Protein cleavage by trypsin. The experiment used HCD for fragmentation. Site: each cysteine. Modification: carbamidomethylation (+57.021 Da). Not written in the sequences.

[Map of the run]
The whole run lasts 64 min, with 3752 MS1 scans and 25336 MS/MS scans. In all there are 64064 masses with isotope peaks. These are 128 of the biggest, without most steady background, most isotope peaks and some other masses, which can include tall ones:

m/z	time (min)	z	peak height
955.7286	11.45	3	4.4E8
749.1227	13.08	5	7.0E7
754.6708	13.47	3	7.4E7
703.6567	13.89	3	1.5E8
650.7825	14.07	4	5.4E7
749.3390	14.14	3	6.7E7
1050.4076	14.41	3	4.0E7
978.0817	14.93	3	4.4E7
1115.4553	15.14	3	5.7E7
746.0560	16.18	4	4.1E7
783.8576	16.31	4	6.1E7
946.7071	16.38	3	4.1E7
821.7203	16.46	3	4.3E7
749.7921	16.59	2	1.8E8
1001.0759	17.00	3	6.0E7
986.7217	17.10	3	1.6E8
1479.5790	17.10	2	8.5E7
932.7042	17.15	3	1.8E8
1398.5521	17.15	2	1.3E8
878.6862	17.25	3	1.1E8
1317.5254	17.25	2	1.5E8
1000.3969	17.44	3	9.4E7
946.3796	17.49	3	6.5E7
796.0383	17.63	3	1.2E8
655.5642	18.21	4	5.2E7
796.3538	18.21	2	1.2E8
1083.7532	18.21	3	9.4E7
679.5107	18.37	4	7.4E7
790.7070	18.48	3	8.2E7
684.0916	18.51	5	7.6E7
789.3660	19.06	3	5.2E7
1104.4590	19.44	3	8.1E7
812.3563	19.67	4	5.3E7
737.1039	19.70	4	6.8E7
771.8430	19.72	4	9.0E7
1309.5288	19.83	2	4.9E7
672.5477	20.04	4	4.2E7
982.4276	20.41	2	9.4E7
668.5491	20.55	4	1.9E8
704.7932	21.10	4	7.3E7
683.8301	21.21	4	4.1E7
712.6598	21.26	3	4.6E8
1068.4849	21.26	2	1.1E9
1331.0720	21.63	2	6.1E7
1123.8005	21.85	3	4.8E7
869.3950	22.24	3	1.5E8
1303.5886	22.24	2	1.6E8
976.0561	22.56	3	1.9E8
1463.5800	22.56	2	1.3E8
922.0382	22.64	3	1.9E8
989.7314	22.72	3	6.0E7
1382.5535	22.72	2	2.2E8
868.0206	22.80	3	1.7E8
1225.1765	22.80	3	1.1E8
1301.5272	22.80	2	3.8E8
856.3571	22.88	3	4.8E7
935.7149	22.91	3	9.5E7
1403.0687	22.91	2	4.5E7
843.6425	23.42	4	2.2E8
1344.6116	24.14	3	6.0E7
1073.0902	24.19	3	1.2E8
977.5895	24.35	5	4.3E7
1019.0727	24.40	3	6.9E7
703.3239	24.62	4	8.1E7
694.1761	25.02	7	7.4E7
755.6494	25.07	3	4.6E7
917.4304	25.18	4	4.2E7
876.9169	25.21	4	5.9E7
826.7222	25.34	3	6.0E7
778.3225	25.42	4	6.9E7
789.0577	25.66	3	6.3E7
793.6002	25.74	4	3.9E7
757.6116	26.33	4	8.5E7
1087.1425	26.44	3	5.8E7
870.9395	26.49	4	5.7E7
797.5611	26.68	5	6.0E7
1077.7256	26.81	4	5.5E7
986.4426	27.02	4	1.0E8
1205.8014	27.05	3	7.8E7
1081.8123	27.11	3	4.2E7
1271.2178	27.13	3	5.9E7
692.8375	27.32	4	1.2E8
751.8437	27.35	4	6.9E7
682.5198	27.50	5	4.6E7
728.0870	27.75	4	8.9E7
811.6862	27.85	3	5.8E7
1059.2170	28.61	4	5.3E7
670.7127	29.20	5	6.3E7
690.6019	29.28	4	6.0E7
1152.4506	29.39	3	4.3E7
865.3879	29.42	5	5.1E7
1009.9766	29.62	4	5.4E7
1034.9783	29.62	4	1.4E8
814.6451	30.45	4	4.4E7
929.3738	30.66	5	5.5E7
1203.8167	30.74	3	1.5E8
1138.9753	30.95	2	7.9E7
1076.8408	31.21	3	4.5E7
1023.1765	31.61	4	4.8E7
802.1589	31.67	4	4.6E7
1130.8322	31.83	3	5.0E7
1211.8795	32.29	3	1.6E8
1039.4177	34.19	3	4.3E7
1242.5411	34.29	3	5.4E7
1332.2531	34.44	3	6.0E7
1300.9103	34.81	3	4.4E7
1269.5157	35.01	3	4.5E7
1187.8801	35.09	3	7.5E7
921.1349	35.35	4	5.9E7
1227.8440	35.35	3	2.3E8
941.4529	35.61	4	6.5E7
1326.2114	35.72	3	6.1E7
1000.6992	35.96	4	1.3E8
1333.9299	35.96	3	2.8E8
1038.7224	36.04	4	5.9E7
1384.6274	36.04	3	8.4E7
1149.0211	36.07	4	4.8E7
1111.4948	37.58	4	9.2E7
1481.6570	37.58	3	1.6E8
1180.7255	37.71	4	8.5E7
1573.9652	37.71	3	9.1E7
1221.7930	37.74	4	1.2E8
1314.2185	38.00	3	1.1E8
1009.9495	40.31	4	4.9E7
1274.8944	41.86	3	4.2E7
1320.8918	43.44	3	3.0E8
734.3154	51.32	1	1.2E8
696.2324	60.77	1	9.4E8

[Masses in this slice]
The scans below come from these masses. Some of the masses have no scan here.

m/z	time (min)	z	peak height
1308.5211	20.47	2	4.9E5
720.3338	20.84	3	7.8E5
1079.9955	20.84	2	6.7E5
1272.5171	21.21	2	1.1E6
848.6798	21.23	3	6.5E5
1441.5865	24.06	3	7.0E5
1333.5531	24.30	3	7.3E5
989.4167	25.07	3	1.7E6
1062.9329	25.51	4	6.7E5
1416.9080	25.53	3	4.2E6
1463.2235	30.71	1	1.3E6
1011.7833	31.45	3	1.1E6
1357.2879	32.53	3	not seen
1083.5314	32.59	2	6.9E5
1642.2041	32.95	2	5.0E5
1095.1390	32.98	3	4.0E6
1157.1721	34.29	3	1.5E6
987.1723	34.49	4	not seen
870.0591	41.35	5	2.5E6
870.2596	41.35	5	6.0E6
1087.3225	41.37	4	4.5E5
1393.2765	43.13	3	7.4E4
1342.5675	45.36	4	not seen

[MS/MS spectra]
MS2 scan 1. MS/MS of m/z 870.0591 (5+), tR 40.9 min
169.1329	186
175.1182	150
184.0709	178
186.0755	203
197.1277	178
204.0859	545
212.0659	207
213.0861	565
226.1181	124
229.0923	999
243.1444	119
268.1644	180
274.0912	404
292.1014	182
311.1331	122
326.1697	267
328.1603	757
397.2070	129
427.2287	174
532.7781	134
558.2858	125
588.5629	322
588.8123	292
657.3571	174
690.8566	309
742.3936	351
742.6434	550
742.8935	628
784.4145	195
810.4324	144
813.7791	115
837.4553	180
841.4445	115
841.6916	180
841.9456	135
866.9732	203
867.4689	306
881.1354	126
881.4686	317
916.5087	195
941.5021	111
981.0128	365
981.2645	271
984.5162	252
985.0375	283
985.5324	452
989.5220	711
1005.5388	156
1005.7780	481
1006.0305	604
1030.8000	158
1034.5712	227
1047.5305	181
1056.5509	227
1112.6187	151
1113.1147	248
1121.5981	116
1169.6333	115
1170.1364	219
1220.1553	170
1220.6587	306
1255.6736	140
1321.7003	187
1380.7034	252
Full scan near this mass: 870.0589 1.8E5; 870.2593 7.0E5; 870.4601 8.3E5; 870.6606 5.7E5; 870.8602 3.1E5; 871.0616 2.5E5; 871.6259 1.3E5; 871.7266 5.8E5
Peptide: NNVVSVNKEPVAEPDIMATNGVVHVITNVLQPPANRPQER
Confidence: 90%
Interpreted peaks: 175.1182 -> y(1) | 212.0659 -> b(2)-NH3 | 229.0923 -> b(2) | 268.1644 -> int. PVA | 311.1331 -> b(3)-NH3 | 326.1697 -> int. EPV | 328.1603 -> b(3) | 397.2070 -> int. EPVA | 427.2287 -> b(4) | 532.7781 -> y(9)²⁺ | 690.8566 -> b(13)²⁺ | 810.4324 -> y(14)²⁺ | 813.7791 -> y(22)³⁺ | 837.4553 -> y(23)³⁺ | 866.9732 -> y(15)²⁺ | 867.4689 -> y(15)²⁺ isotope | 881.1354 -> y(24)³⁺ | 881.4686 -> y(24)³⁺ isotope | 916.5087 -> y(16)²⁺ | 984.5162 -> b(9) | 985.0375 -> y(17)²⁺ | 985.5324 -> y(17)²⁺ isotope | 989.5220 -> y(27)³⁺ | 1034.5712 -> y(18)²⁺ | 1047.5305 -> y(9)-NH3 | 1112.6187 -> y(20)²⁺ | 1113.1147 -> y(20)²⁺ isotope | 1121.5981 -> y(31)³⁺ | 1169.6333 -> y(21)²⁺ | 1170.1364 -> y(21)²⁺ isotope | 1220.1553 -> y(22)²⁺ | 1220.6587 -> y(22)²⁺ isotope | 1255.6736 -> y(23)²⁺ | 1380.7034 -> b(13)

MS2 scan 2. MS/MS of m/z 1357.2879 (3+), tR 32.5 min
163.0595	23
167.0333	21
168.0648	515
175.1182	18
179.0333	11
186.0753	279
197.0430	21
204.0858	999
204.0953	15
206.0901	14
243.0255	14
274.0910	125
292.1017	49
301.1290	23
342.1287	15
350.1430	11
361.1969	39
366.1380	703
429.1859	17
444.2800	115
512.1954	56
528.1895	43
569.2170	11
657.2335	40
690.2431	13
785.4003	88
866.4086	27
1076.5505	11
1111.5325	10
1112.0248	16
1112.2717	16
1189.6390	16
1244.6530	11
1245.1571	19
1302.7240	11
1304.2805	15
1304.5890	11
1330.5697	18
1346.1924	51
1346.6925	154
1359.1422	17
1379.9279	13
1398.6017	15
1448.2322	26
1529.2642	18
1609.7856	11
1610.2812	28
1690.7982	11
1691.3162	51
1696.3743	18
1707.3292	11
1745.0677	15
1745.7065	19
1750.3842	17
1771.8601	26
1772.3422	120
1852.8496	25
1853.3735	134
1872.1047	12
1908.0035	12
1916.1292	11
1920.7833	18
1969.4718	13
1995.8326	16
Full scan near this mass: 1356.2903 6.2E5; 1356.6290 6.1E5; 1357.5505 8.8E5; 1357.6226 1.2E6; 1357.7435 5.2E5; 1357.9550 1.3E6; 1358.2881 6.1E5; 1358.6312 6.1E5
Peptide: GNVISSHGNPILLNSSIPEDPSIK carrying about 1582 Da of N-glycan of unsettled composition
Confidence: 90%
Interpreted peaks: 168.0648 -> HexNAc-2H2O | 186.0753 -> HexNAc-H2O | 204.0858 -> HexNAc | 342.1287 -> int. PED | 366.1380 -> HexHexNAc | 444.2800 -> y(4) | 528.1895 -> Hex2HexNAc | 785.4003 -> y(7) | 866.4086 -> b(9) | 1076.5505 -> b(11) | 1189.6390 -> b(12) | 1244.6530 -> Y0²⁺ | 1245.1571 -> Y0²⁺ isotope | 1302.7240 -> b(13) | 1346.1924 -> Y1²⁺ | 1346.6925 -> Y1²⁺ isotope | 1609.7856 -> Y4²⁺ | 1610.2812 -> Y4²⁺ isotope | 1690.7982 -> Y5²⁺

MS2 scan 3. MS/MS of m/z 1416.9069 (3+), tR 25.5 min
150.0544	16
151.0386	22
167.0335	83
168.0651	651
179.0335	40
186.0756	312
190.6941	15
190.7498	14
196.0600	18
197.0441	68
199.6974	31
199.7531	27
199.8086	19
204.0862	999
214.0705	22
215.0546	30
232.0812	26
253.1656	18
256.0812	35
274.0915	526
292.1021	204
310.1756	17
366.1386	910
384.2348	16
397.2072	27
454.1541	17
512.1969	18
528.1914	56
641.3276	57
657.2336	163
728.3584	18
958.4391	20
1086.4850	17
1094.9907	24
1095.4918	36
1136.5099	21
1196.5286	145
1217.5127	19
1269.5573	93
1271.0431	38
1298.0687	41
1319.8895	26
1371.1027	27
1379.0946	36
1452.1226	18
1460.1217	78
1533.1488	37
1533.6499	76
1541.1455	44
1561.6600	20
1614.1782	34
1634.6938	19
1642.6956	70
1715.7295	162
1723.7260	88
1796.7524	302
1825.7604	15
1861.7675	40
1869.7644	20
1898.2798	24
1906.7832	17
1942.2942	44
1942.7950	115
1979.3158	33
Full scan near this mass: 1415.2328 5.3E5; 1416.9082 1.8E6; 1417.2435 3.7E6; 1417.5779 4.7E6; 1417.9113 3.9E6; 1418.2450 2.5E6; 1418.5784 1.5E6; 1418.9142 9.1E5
Peptide: LRNPCTSEQN(HexNAc4Hex5Fuc1NeuAc1)CTSPFSYK
Confidence: 90%
Interpreted peaks: 168.0651 -> HexNAc-2H2O | 186.0756 -> HexNAc-H2O | 204.0862 -> HexNAc | 253.1656 -> b(2)-NH3 | 274.0915 -> NeuAc-H2O | 292.1021 -> NeuAc | 310.1756 -> y(2) | 366.1386 -> HexHexNAc | 384.2348 -> b(3) | 397.2072 -> y(3) | 512.1969 -> HexHexNAcFuc | 528.1914 -> Hex2HexNAc | 657.2336 -> HexHexNAcNeuAc | 728.3584 -> y(6) | 958.4391 -> b(8) | 1094.9907 -> Y0²⁺ | 1095.4918 -> Y0²⁺ isotope | 1196.5286 -> Y1²⁺ | 1269.5573 -> Y1+Fuc²⁺ | 1298.0687 -> Y2²⁺ | 1371.1027 -> Y2+Fuc²⁺ | 1379.0946 -> Y3²⁺ | 1460.1217 -> Y4²⁺ | 1541.1455 -> Y5²⁺

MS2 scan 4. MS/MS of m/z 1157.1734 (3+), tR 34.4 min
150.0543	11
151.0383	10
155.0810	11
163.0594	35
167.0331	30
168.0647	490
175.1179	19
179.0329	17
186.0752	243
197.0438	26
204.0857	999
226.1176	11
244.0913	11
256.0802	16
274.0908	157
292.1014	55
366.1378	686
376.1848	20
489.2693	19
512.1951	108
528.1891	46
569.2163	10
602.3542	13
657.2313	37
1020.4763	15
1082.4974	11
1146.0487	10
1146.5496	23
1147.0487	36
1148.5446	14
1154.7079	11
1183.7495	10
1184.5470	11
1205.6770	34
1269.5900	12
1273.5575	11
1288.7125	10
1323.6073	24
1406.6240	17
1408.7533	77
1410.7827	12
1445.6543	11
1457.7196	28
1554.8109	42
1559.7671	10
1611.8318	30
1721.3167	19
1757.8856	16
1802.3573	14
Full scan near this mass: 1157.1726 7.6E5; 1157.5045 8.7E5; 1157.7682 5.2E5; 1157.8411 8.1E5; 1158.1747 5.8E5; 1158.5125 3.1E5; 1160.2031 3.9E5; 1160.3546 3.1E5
Peptide: LDFIILN(HexNAc5Hex5Fuc1NeuAc1)ETK as its M+1 isotope
Confidence: 90%
Interpreted peaks: 168.0647 -> HexNAc-2H2O | 186.0752 -> HexNAc-H2O | 204.0857 -> HexNAc | 244.0913 -> int. NE | 274.0908 -> NeuAc-H2O | 292.1014 -> NeuAc | 366.1378 -> HexHexNAc | 376.1848 -> b(3) | 489.2693 -> b(4) | 512.1951 -> HexHexNAcFuc | 528.1891 -> Hex2HexNAc | 602.3542 -> b(5) | 657.2313 -> HexHexNAcNeuAc | 1205.6770 -> Y0 | 1408.7533 -> Y1 | 1554.8109 -> Y1+Fuc | 1611.8318 -> Y2 | 1757.8856 -> Y2+Fuc

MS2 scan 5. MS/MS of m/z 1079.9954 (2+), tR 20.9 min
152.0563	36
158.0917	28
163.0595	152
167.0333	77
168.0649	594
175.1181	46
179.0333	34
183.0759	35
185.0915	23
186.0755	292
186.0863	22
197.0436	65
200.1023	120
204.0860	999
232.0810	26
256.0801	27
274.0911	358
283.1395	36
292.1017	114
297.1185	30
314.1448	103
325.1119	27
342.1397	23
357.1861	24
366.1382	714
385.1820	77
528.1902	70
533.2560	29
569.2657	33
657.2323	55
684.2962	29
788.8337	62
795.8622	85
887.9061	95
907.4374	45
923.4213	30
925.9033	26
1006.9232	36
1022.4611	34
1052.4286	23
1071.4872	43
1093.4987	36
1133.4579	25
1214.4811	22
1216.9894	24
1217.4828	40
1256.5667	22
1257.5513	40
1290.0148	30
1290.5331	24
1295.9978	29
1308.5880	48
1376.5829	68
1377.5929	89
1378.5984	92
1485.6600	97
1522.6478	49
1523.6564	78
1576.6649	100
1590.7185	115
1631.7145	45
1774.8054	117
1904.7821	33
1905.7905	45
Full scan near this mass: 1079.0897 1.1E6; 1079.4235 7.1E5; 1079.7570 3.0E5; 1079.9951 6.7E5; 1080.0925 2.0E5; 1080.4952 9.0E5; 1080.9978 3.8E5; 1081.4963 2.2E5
Peptide: AQNAPSPGQSQADSSSLEQEK
Confidence: 90%
Interpreted peaks: 183.0759 -> b(2)-NH3 | 200.1023 -> b(2) | 297.1185 -> b(3)-NH3 | 314.1448 -> b(3) | 357.1861 -> a(4) | 385.1820 -> b(4) | 533.2560 -> y(4) | 569.2657 -> b(6) | 795.8622 -> y(15)²⁺ | 887.9061 -> y(17)²⁺ | 907.4374 -> y(8) | 923.4213 -> y(18)²⁺ | 1022.4611 -> y(9) | 1071.4872 -> precursor-NH3²⁺ | 1093.4987 -> y(10) | 1308.5880 -> y(12) | 1590.7185 -> y(15) | 1774.8054 -> y(17)

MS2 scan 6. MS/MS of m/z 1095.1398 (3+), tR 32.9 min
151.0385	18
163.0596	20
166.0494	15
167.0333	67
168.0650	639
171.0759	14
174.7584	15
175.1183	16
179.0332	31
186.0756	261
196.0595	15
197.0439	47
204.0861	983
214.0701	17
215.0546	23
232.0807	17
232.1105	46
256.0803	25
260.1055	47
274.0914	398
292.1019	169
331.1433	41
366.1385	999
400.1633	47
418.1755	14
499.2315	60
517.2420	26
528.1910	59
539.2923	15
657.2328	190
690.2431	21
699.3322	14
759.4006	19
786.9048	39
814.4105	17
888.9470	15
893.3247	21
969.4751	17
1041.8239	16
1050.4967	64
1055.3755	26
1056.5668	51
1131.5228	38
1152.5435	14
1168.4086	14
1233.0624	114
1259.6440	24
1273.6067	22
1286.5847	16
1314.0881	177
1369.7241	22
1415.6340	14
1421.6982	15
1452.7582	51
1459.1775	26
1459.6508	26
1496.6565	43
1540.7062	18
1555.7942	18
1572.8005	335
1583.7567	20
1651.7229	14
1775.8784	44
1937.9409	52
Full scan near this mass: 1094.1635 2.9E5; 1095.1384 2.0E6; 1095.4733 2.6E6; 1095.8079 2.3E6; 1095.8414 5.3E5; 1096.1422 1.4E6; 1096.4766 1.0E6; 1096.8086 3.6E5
Peptide: CVASVPSIPGLN(HexNAc4Hex5NeuAc1)R
Confidence: 90%
Interpreted peaks: 168.0650 -> HexNAc-2H2O | 175.1183 -> y(1) | 186.0756 -> HexNAc-H2O | 204.0861 -> HexNAc | 232.1105 -> a(2) | 260.1055 -> b(2) | 274.0914 -> NeuAc-H2O | 292.1019 -> NeuAc | 331.1433 -> b(3) | 366.1385 -> HexHexNAc | 400.1633 -> b(4)-H2O | 418.1755 -> b(4) | 499.2315 -> b(5)-H2O | 517.2420 -> b(5) | 528.1910 -> Hex2HexNAc | 539.2923 -> y(5)-NH3 | 657.2328 -> HexHexNAcNeuAc | 786.9048 -> Y1²⁺ | 814.4105 -> b(8) | 969.4751 -> Y3²⁺ | 1050.4967 -> Y4²⁺ | 1131.5228 -> Y5²⁺ | 1369.7241 -> Y0 | 1572.8005 -> Y1 | 1775.8784 -> Y2 | 1937.9409 -> Y3

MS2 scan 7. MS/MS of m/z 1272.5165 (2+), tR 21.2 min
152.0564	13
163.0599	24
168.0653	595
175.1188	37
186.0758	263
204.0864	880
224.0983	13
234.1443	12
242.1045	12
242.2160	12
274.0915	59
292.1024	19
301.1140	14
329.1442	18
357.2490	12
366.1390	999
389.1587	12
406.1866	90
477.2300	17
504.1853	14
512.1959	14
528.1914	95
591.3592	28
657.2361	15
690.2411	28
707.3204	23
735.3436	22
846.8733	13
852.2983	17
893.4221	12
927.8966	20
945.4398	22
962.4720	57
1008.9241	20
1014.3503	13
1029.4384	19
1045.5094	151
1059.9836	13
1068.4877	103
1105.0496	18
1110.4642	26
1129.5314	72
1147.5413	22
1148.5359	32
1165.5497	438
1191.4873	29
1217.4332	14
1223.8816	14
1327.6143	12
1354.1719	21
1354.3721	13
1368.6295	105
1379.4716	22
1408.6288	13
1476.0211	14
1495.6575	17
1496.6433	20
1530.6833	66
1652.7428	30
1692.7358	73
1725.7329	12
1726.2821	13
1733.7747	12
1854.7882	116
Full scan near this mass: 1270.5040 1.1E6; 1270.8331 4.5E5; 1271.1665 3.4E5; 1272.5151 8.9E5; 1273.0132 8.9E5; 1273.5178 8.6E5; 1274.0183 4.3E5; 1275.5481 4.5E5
Peptide: NITLDCAR carrying about 1582 Da of N-glycan of unsettled composition
Confidence: 90%
Interpreted peaks: 168.0653 -> HexNAc-2H2O | 175.1188 -> y(1) | 186.0758 -> HexNAc-H2O | 204.0864 -> HexNAc | 366.1390 -> HexHexNAc | 389.1587 -> y(3)-NH3 | 406.1866 -> y(3) | 504.1853 -> y(4)-NH3 | 528.1914 -> Hex2HexNAc | 735.3436 -> y(6) | 846.8733 -> Y4²⁺ | 927.8966 -> Y5²⁺ | 962.4720 -> Y0 | 1165.5497 -> Y1 | 1368.6295 -> Y2 | 1530.6833 -> Y3 | 1692.7358 -> Y4 | 1854.7882 -> Y5

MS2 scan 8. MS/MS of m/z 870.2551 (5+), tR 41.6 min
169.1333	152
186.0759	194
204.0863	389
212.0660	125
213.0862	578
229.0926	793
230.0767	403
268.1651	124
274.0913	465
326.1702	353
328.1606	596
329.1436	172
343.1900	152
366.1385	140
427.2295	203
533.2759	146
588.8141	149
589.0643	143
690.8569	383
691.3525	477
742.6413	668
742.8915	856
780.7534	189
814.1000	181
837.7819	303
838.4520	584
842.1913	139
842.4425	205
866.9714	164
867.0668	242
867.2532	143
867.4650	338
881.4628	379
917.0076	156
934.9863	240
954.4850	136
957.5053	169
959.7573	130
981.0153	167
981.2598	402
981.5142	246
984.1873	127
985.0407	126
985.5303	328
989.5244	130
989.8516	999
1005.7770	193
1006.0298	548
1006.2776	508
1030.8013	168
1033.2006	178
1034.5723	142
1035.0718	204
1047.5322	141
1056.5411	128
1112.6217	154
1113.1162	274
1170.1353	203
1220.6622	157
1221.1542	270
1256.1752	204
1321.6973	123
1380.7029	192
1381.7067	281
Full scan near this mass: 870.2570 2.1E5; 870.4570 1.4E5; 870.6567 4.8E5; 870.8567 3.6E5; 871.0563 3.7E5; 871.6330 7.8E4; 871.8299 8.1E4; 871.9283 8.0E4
Against scan 1, the neutral mass is about 0.98 Da heavier. Recurring here: scan 1's b(2), b(3), b(4), b(13) and b(13)²⁺. Moved by the same mass, divided by the ion's charge: scan 1's y(9)²⁺ to 533.2759, y(15)²⁺ to 867.4650, y(16)²⁺ to 917.0076, y(17)²⁺ to 985.5303, y(18)²⁺ to 1035.0718.
Peptide: NNVVSVNKEPVAEPDIMATNGVVHVITNVLQPPAN(deam)RPQER
Confidence: 60%
Alternative assignments: NNVVSVNKEPVAEPDIMATN(deam)GVVHVITNVLQPPANRPQER [15%]; NNVVSVNKEPVAEPDIMATNGVVHVITN(deam)VLQPPANRPQER [5%]
Same sequence; the site is what is uncertain.
Interpreted peaks (first sequence): 212.0660 -> b(2)-NH3 | 213.0862 -> int. PD | 229.0926 -> b(2) | 268.1651 -> int. PVA | 326.1702 -> int. EPV | 328.1606 -> b(3) | 343.1900 -> y(5)²⁺ | 427.2295 -> b(4) | 533.2759 -> y(9)²⁺ | 690.8569 -> b(13)²⁺ | 691.3525 -> b(13)²⁺ isotope | 814.1000 -> y(22)³⁺ | 837.7819 -> y(23)³⁺ | 838.4520 -> b(8)-NH3 | 867.4650 -> y(15)²⁺ | 881.4628 -> y(24)³⁺ | 917.0076 -> y(16)²⁺ | 954.4850 -> b(18)²⁺ | 957.5053 -> y(26)³⁺ | 981.5142 -> b(28)³⁺ | 985.5303 -> y(17)²⁺ | 989.8516 -> y(27)³⁺ | 1035.0718 -> y(18)²⁺ | 1047.5322 -> y(9)-H2O | 1056.5411 -> y(29)³⁺ | 1113.1162 -> y(20)²⁺ | 1170.1353 -> y(21)²⁺ | 1220.6622 -> y(22)²⁺ | 1221.1542 -> y(22)²⁺ isotope | 1256.1752 -> y(23)²⁺ | 1321.6973 -> y(24)²⁺ | 1380.7029 -> b(13) | 1381.7067 -> b(13) isotope

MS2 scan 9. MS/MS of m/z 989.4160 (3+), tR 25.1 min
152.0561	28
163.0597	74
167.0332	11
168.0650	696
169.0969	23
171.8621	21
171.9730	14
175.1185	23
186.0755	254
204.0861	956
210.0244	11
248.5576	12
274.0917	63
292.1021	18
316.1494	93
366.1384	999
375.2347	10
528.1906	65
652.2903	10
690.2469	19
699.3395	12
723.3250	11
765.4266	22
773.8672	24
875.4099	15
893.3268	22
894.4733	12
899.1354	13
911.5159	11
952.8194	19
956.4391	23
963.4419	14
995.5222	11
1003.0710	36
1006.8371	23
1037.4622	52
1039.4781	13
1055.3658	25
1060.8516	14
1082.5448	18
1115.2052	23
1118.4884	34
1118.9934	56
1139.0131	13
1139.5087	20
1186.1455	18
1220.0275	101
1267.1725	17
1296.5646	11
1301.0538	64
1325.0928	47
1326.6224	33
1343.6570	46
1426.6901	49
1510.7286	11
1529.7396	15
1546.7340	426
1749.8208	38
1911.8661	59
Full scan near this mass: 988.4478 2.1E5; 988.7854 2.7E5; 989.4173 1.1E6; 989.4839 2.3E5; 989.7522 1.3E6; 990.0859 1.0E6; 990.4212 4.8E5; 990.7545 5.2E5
Peptide: FNSTEYQVVTR, glycosylated (about 1623 Da of glycan, composition uncertain)
Confidence: 90%
Interpreted peaks: 168.0650 -> HexNAc-2H2O | 175.1185 -> y(1) | 186.0755 -> HexNAc-H2O | 204.0861 -> HexNAc | 366.1384 -> HexHexNAc | 375.2347 -> y(3) | 528.1906 -> Hex2HexNAc | 765.4266 -> y(6) | 773.8672 -> Y1²⁺ | 875.4099 -> Y2²⁺ | 894.4733 -> y(7) | 956.4391 -> Y3²⁺ | 995.5222 -> y(8) | 1037.4622 -> Y4²⁺ | 1082.5448 -> y(9) | 1118.4884 -> Y5²⁺ | 1118.9934 -> Y5²⁺ isotope | 1343.6570 -> Y0 | 1546.7340 -> Y1 | 1749.8208 -> Y2 | 1911.8661 -> Y3

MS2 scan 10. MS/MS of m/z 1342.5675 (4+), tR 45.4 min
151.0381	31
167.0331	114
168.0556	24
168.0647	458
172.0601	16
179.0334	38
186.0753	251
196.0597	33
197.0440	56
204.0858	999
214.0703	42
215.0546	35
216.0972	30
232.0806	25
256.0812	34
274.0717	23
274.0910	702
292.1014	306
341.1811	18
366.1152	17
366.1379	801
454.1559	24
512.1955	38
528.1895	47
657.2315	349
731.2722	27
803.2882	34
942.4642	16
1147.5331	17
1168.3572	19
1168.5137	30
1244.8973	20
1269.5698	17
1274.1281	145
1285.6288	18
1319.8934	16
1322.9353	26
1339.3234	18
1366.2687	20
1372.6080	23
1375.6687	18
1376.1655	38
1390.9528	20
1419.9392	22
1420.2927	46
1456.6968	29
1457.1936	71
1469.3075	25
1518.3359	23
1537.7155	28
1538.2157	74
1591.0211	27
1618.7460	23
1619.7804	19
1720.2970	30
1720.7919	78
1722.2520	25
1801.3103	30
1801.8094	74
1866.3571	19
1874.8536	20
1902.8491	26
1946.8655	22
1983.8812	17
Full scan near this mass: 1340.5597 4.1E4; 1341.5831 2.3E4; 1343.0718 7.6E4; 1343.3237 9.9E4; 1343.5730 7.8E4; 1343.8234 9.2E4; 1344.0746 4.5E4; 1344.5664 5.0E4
Peptide: unknown

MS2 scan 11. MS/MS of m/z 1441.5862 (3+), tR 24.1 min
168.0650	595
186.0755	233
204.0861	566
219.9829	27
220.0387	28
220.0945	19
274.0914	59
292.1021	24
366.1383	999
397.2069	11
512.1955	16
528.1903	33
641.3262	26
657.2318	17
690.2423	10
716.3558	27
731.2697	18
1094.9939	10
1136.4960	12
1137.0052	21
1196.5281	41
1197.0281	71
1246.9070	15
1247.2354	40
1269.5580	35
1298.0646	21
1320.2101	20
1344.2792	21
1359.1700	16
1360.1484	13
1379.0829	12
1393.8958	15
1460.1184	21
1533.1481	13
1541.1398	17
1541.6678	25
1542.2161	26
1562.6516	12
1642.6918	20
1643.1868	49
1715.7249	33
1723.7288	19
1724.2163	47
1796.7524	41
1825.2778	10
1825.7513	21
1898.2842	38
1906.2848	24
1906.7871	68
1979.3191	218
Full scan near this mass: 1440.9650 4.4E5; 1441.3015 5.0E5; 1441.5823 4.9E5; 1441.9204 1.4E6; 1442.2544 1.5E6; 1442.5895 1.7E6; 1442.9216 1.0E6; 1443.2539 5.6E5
Peptide: not identified

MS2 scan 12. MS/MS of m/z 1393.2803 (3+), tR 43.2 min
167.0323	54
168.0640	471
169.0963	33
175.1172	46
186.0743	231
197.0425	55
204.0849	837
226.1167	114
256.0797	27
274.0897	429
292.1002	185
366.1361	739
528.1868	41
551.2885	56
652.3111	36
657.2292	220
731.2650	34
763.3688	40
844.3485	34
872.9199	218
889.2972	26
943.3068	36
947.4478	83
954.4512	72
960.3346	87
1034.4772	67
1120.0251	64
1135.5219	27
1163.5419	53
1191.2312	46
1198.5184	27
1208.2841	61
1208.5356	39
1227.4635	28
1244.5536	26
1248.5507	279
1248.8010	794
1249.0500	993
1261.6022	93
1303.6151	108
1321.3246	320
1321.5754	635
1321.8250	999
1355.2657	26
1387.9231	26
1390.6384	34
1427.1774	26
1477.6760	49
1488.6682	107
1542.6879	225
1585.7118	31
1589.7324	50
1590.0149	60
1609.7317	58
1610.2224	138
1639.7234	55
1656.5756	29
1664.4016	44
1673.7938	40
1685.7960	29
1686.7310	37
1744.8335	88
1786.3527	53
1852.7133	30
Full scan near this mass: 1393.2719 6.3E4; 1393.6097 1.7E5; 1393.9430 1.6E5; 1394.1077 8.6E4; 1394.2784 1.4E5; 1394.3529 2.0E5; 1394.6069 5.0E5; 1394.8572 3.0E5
Peptide: QSS(ph)ASGYQAPST(ph)PSFPVSPAYYPGLSSPATSPSPDSAAFR
Confidence: 20%
Alternative assignments: QS(ph)SASGYQAPST(ph)PSFPVSPAYYPGLSSPATSPSPDSAAFR [15%]; QSS(ph)ASGYQAPS(ph)TPSFPVSPAYYPGLSSPATSPSPDSAAFR [15%]; QS(ph)SASGYQAPS(ph)TPSFPVSPAYYPGLSSPATSPSPDSAAFR [10%]
Same sequence; the site is what is uncertain.
Interpreted peaks (first sequence): 175.1172 -> y(1) | 551.2885 -> y(5) | 652.3111 -> y(13)²⁺ | 763.3688 -> y(7) | 872.9199 -> y(18)²⁺ | 889.2972 -> b(8) | 943.3068 -> b(9)-NH3 | 947.4478 -> y(9) | 954.4512 -> y(19)²⁺ | 960.3346 -> b(9) | 1034.4772 -> y(10) | 1120.0251 -> y(22)²⁺ | 1135.5219 -> y(11) | 1163.5419 -> y(23)²⁺ | 1227.4635 -> b(12)-H3PO4 | 1261.6022 -> y(25)²⁺ | 1303.6151 -> y(13) | 1390.6384 -> y(14) | 1427.1774 -> y(28)²⁺ | 1477.6760 -> y(15) | 1609.7317 -> y(31)²⁺ | 1610.2224 -> y(31)²⁺ isotope | 1656.5756 -> b(15) | 1744.8335 -> y(18) | 1852.7133 -> b(17)

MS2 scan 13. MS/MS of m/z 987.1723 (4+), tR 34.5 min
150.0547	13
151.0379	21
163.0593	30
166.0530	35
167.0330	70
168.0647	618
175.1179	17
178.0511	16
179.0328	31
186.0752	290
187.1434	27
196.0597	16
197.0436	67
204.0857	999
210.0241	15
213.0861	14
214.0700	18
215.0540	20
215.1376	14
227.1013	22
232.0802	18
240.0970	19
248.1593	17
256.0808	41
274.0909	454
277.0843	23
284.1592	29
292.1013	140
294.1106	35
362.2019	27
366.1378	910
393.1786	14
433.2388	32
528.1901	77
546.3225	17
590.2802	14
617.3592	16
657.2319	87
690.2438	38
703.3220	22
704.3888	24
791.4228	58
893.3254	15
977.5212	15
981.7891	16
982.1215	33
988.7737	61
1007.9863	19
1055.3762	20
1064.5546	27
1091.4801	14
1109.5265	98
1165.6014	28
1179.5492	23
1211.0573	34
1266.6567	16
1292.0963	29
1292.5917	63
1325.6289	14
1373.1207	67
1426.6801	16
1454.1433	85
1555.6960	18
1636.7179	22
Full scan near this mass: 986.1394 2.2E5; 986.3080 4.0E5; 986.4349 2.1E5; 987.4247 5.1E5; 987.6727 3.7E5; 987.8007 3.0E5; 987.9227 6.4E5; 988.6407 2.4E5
Peptide: VIDFNCTTSSVSSALANTK with an N-glycan of about 1931 Da, composition not settled
Confidence: 90%
Interpreted peaks: 168.0647 -> HexNAc-2H2O | 186.0752 -> HexNAc-H2O | 204.0857 -> HexNAc | 248.1593 -> y(2) | 362.2019 -> y(3) | 366.1378 -> HexHexNAc | 433.2388 -> y(4) | 528.1901 -> Hex2HexNAc | 546.3225 -> y(5) | 617.3592 -> y(6) | 704.3888 -> y(7) | 791.4228 -> y(8) | 977.5212 -> y(10) | 1007.9863 -> Y0²⁺ | 1064.5546 -> y(11) | 1109.5265 -> Y1²⁺ | 1165.6014 -> y(12) | 1211.0573 -> Y2²⁺ | 1266.6567 -> y(13) | 1292.0963 -> Y3²⁺ | 1292.5917 -> Y3²⁺ isotope | 1373.1207 -> Y4²⁺ | 1426.6801 -> y(14) | 1454.1433 -> Y5²⁺

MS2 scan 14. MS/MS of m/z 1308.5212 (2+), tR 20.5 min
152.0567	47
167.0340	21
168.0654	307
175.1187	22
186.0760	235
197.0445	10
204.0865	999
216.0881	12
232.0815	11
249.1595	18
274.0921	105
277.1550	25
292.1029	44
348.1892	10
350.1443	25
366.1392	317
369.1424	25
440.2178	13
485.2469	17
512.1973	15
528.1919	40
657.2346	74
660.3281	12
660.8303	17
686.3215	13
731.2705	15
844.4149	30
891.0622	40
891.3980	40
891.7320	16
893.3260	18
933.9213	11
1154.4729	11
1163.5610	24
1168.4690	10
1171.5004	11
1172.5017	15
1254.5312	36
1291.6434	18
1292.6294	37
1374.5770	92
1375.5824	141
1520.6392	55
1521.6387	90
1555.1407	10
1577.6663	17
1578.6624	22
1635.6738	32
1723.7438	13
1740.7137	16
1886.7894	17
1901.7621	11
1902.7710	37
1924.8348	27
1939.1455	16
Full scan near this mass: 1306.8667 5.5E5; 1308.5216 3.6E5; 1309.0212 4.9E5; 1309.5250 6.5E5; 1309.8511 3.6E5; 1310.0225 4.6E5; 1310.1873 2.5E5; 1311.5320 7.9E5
Peptide: no reliable match

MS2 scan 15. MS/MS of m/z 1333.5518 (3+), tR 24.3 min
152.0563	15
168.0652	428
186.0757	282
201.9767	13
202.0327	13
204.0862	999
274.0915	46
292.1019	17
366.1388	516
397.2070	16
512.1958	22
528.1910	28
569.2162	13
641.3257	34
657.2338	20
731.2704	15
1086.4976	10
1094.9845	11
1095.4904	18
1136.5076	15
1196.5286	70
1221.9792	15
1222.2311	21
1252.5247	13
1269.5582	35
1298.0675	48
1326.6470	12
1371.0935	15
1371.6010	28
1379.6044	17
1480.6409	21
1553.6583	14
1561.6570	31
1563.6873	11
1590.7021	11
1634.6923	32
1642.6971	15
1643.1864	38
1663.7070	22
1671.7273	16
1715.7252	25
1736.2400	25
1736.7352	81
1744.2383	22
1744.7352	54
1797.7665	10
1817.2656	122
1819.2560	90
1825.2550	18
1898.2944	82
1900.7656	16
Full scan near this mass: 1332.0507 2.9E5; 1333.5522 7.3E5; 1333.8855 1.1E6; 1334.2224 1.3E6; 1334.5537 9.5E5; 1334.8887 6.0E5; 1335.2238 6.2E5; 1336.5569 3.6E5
Peptide: no reliable match

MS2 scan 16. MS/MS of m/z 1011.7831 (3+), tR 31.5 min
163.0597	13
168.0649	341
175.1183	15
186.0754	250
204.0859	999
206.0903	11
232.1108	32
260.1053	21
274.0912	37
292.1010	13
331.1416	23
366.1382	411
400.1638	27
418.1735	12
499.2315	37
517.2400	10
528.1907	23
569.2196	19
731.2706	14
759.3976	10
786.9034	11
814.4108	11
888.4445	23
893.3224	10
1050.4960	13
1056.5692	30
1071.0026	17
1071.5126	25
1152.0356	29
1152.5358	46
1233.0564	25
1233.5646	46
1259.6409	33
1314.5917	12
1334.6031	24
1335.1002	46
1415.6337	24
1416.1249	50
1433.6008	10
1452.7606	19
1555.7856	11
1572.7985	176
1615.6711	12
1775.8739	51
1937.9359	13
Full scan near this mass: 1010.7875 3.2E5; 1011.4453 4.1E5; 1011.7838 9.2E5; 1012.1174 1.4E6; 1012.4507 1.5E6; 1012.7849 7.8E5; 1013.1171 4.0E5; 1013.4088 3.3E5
Peptide: CVASVPSIPGLNR carrying about 1664 Da of N-glycan of unsettled composition
Confidence: 90%
Interpreted peaks: 168.0649 -> HexNAc-2H2O | 175.1183 -> y(1) | 186.0754 -> HexNAc-H2O | 204.0859 -> HexNAc | 232.1108 -> a(2) | 260.1053 -> b(2) | 331.1416 -> b(3) | 366.1382 -> HexHexNAc | 400.1638 -> b(4)-H2O | 418.1735 -> b(4) | 499.2315 -> b(5)-H2O | 517.2400 -> b(5) | 528.1907 -> Hex2HexNAc | 786.9034 -> Y1²⁺ | 814.4108 -> b(8) | 888.4445 -> Y2²⁺ | 1050.4960 -> Y4²⁺ | 1572.7985 -> Y1 | 1775.8739 -> Y2 | 1937.9359 -> Y3

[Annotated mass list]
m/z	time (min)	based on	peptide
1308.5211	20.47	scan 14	not assigned
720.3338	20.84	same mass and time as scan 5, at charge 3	AQNAPSPGQSQADSSSLEQEK
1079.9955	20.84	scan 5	AQNAPSPGQSQADSSSLEQEK
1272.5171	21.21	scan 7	NITLDCAR carrying about 1582 Da of N-glycan of unsettled composition
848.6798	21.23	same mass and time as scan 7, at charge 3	NITLDCAR carrying about 1582 Da of N-glycan of unsettled composition
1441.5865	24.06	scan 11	not assigned
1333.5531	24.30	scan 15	not assigned
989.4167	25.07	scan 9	FNSTEYQVVTR plus an N-glycan near 1623 Da; its composition is open
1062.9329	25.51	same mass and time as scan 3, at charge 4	LRNPCTSEQN(HexNAc4Hex5Fuc1NeuAc1)CTSPFSYK
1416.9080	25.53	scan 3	LRNPCTSEQN(HexNAc4Hex5Fuc1NeuAc1)CTSPFSYK
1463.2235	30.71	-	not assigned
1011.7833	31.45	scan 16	CVASVPSIPGLNR plus an N-glycan near 1664 Da; its composition is open
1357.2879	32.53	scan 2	GNVISSHGNPILLNSSIPEDPSIK carrying about 1582 Da of N-glycan of unsettled composition
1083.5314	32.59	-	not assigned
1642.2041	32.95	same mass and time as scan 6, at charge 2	CVASVPSIPGLN(HexNAc4Hex5NeuAc1)R
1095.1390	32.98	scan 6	CVASVPSIPGLN(HexNAc4Hex5NeuAc1)R
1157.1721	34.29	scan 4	LDFIILN(HexNAc5Hex5Fuc1NeuAc1)ETK as its M+1 isotope
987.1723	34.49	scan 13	VIDFNCTTSSVSSALANTK, glycosylated (about 1931 Da of glycan, composition uncertain)
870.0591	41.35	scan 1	NNVVSVNKEPVAEPDIMATNGVVHVITNVLQPPANRPQER
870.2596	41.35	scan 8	NNVVSVNKEPVAEPDIMATNGVVHVITNVLQPPAN(deam)RPQER (site uncertain)
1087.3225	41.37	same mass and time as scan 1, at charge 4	NNVVSVNKEPVAEPDIMATNGVVHVITNVLQPPANRPQER
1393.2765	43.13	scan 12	QSS(ph)ASGYQAPST(ph)PSFPVSPAYYPGLSSPATSPSPDSAAFR (only a guess)
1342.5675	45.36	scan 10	not assigned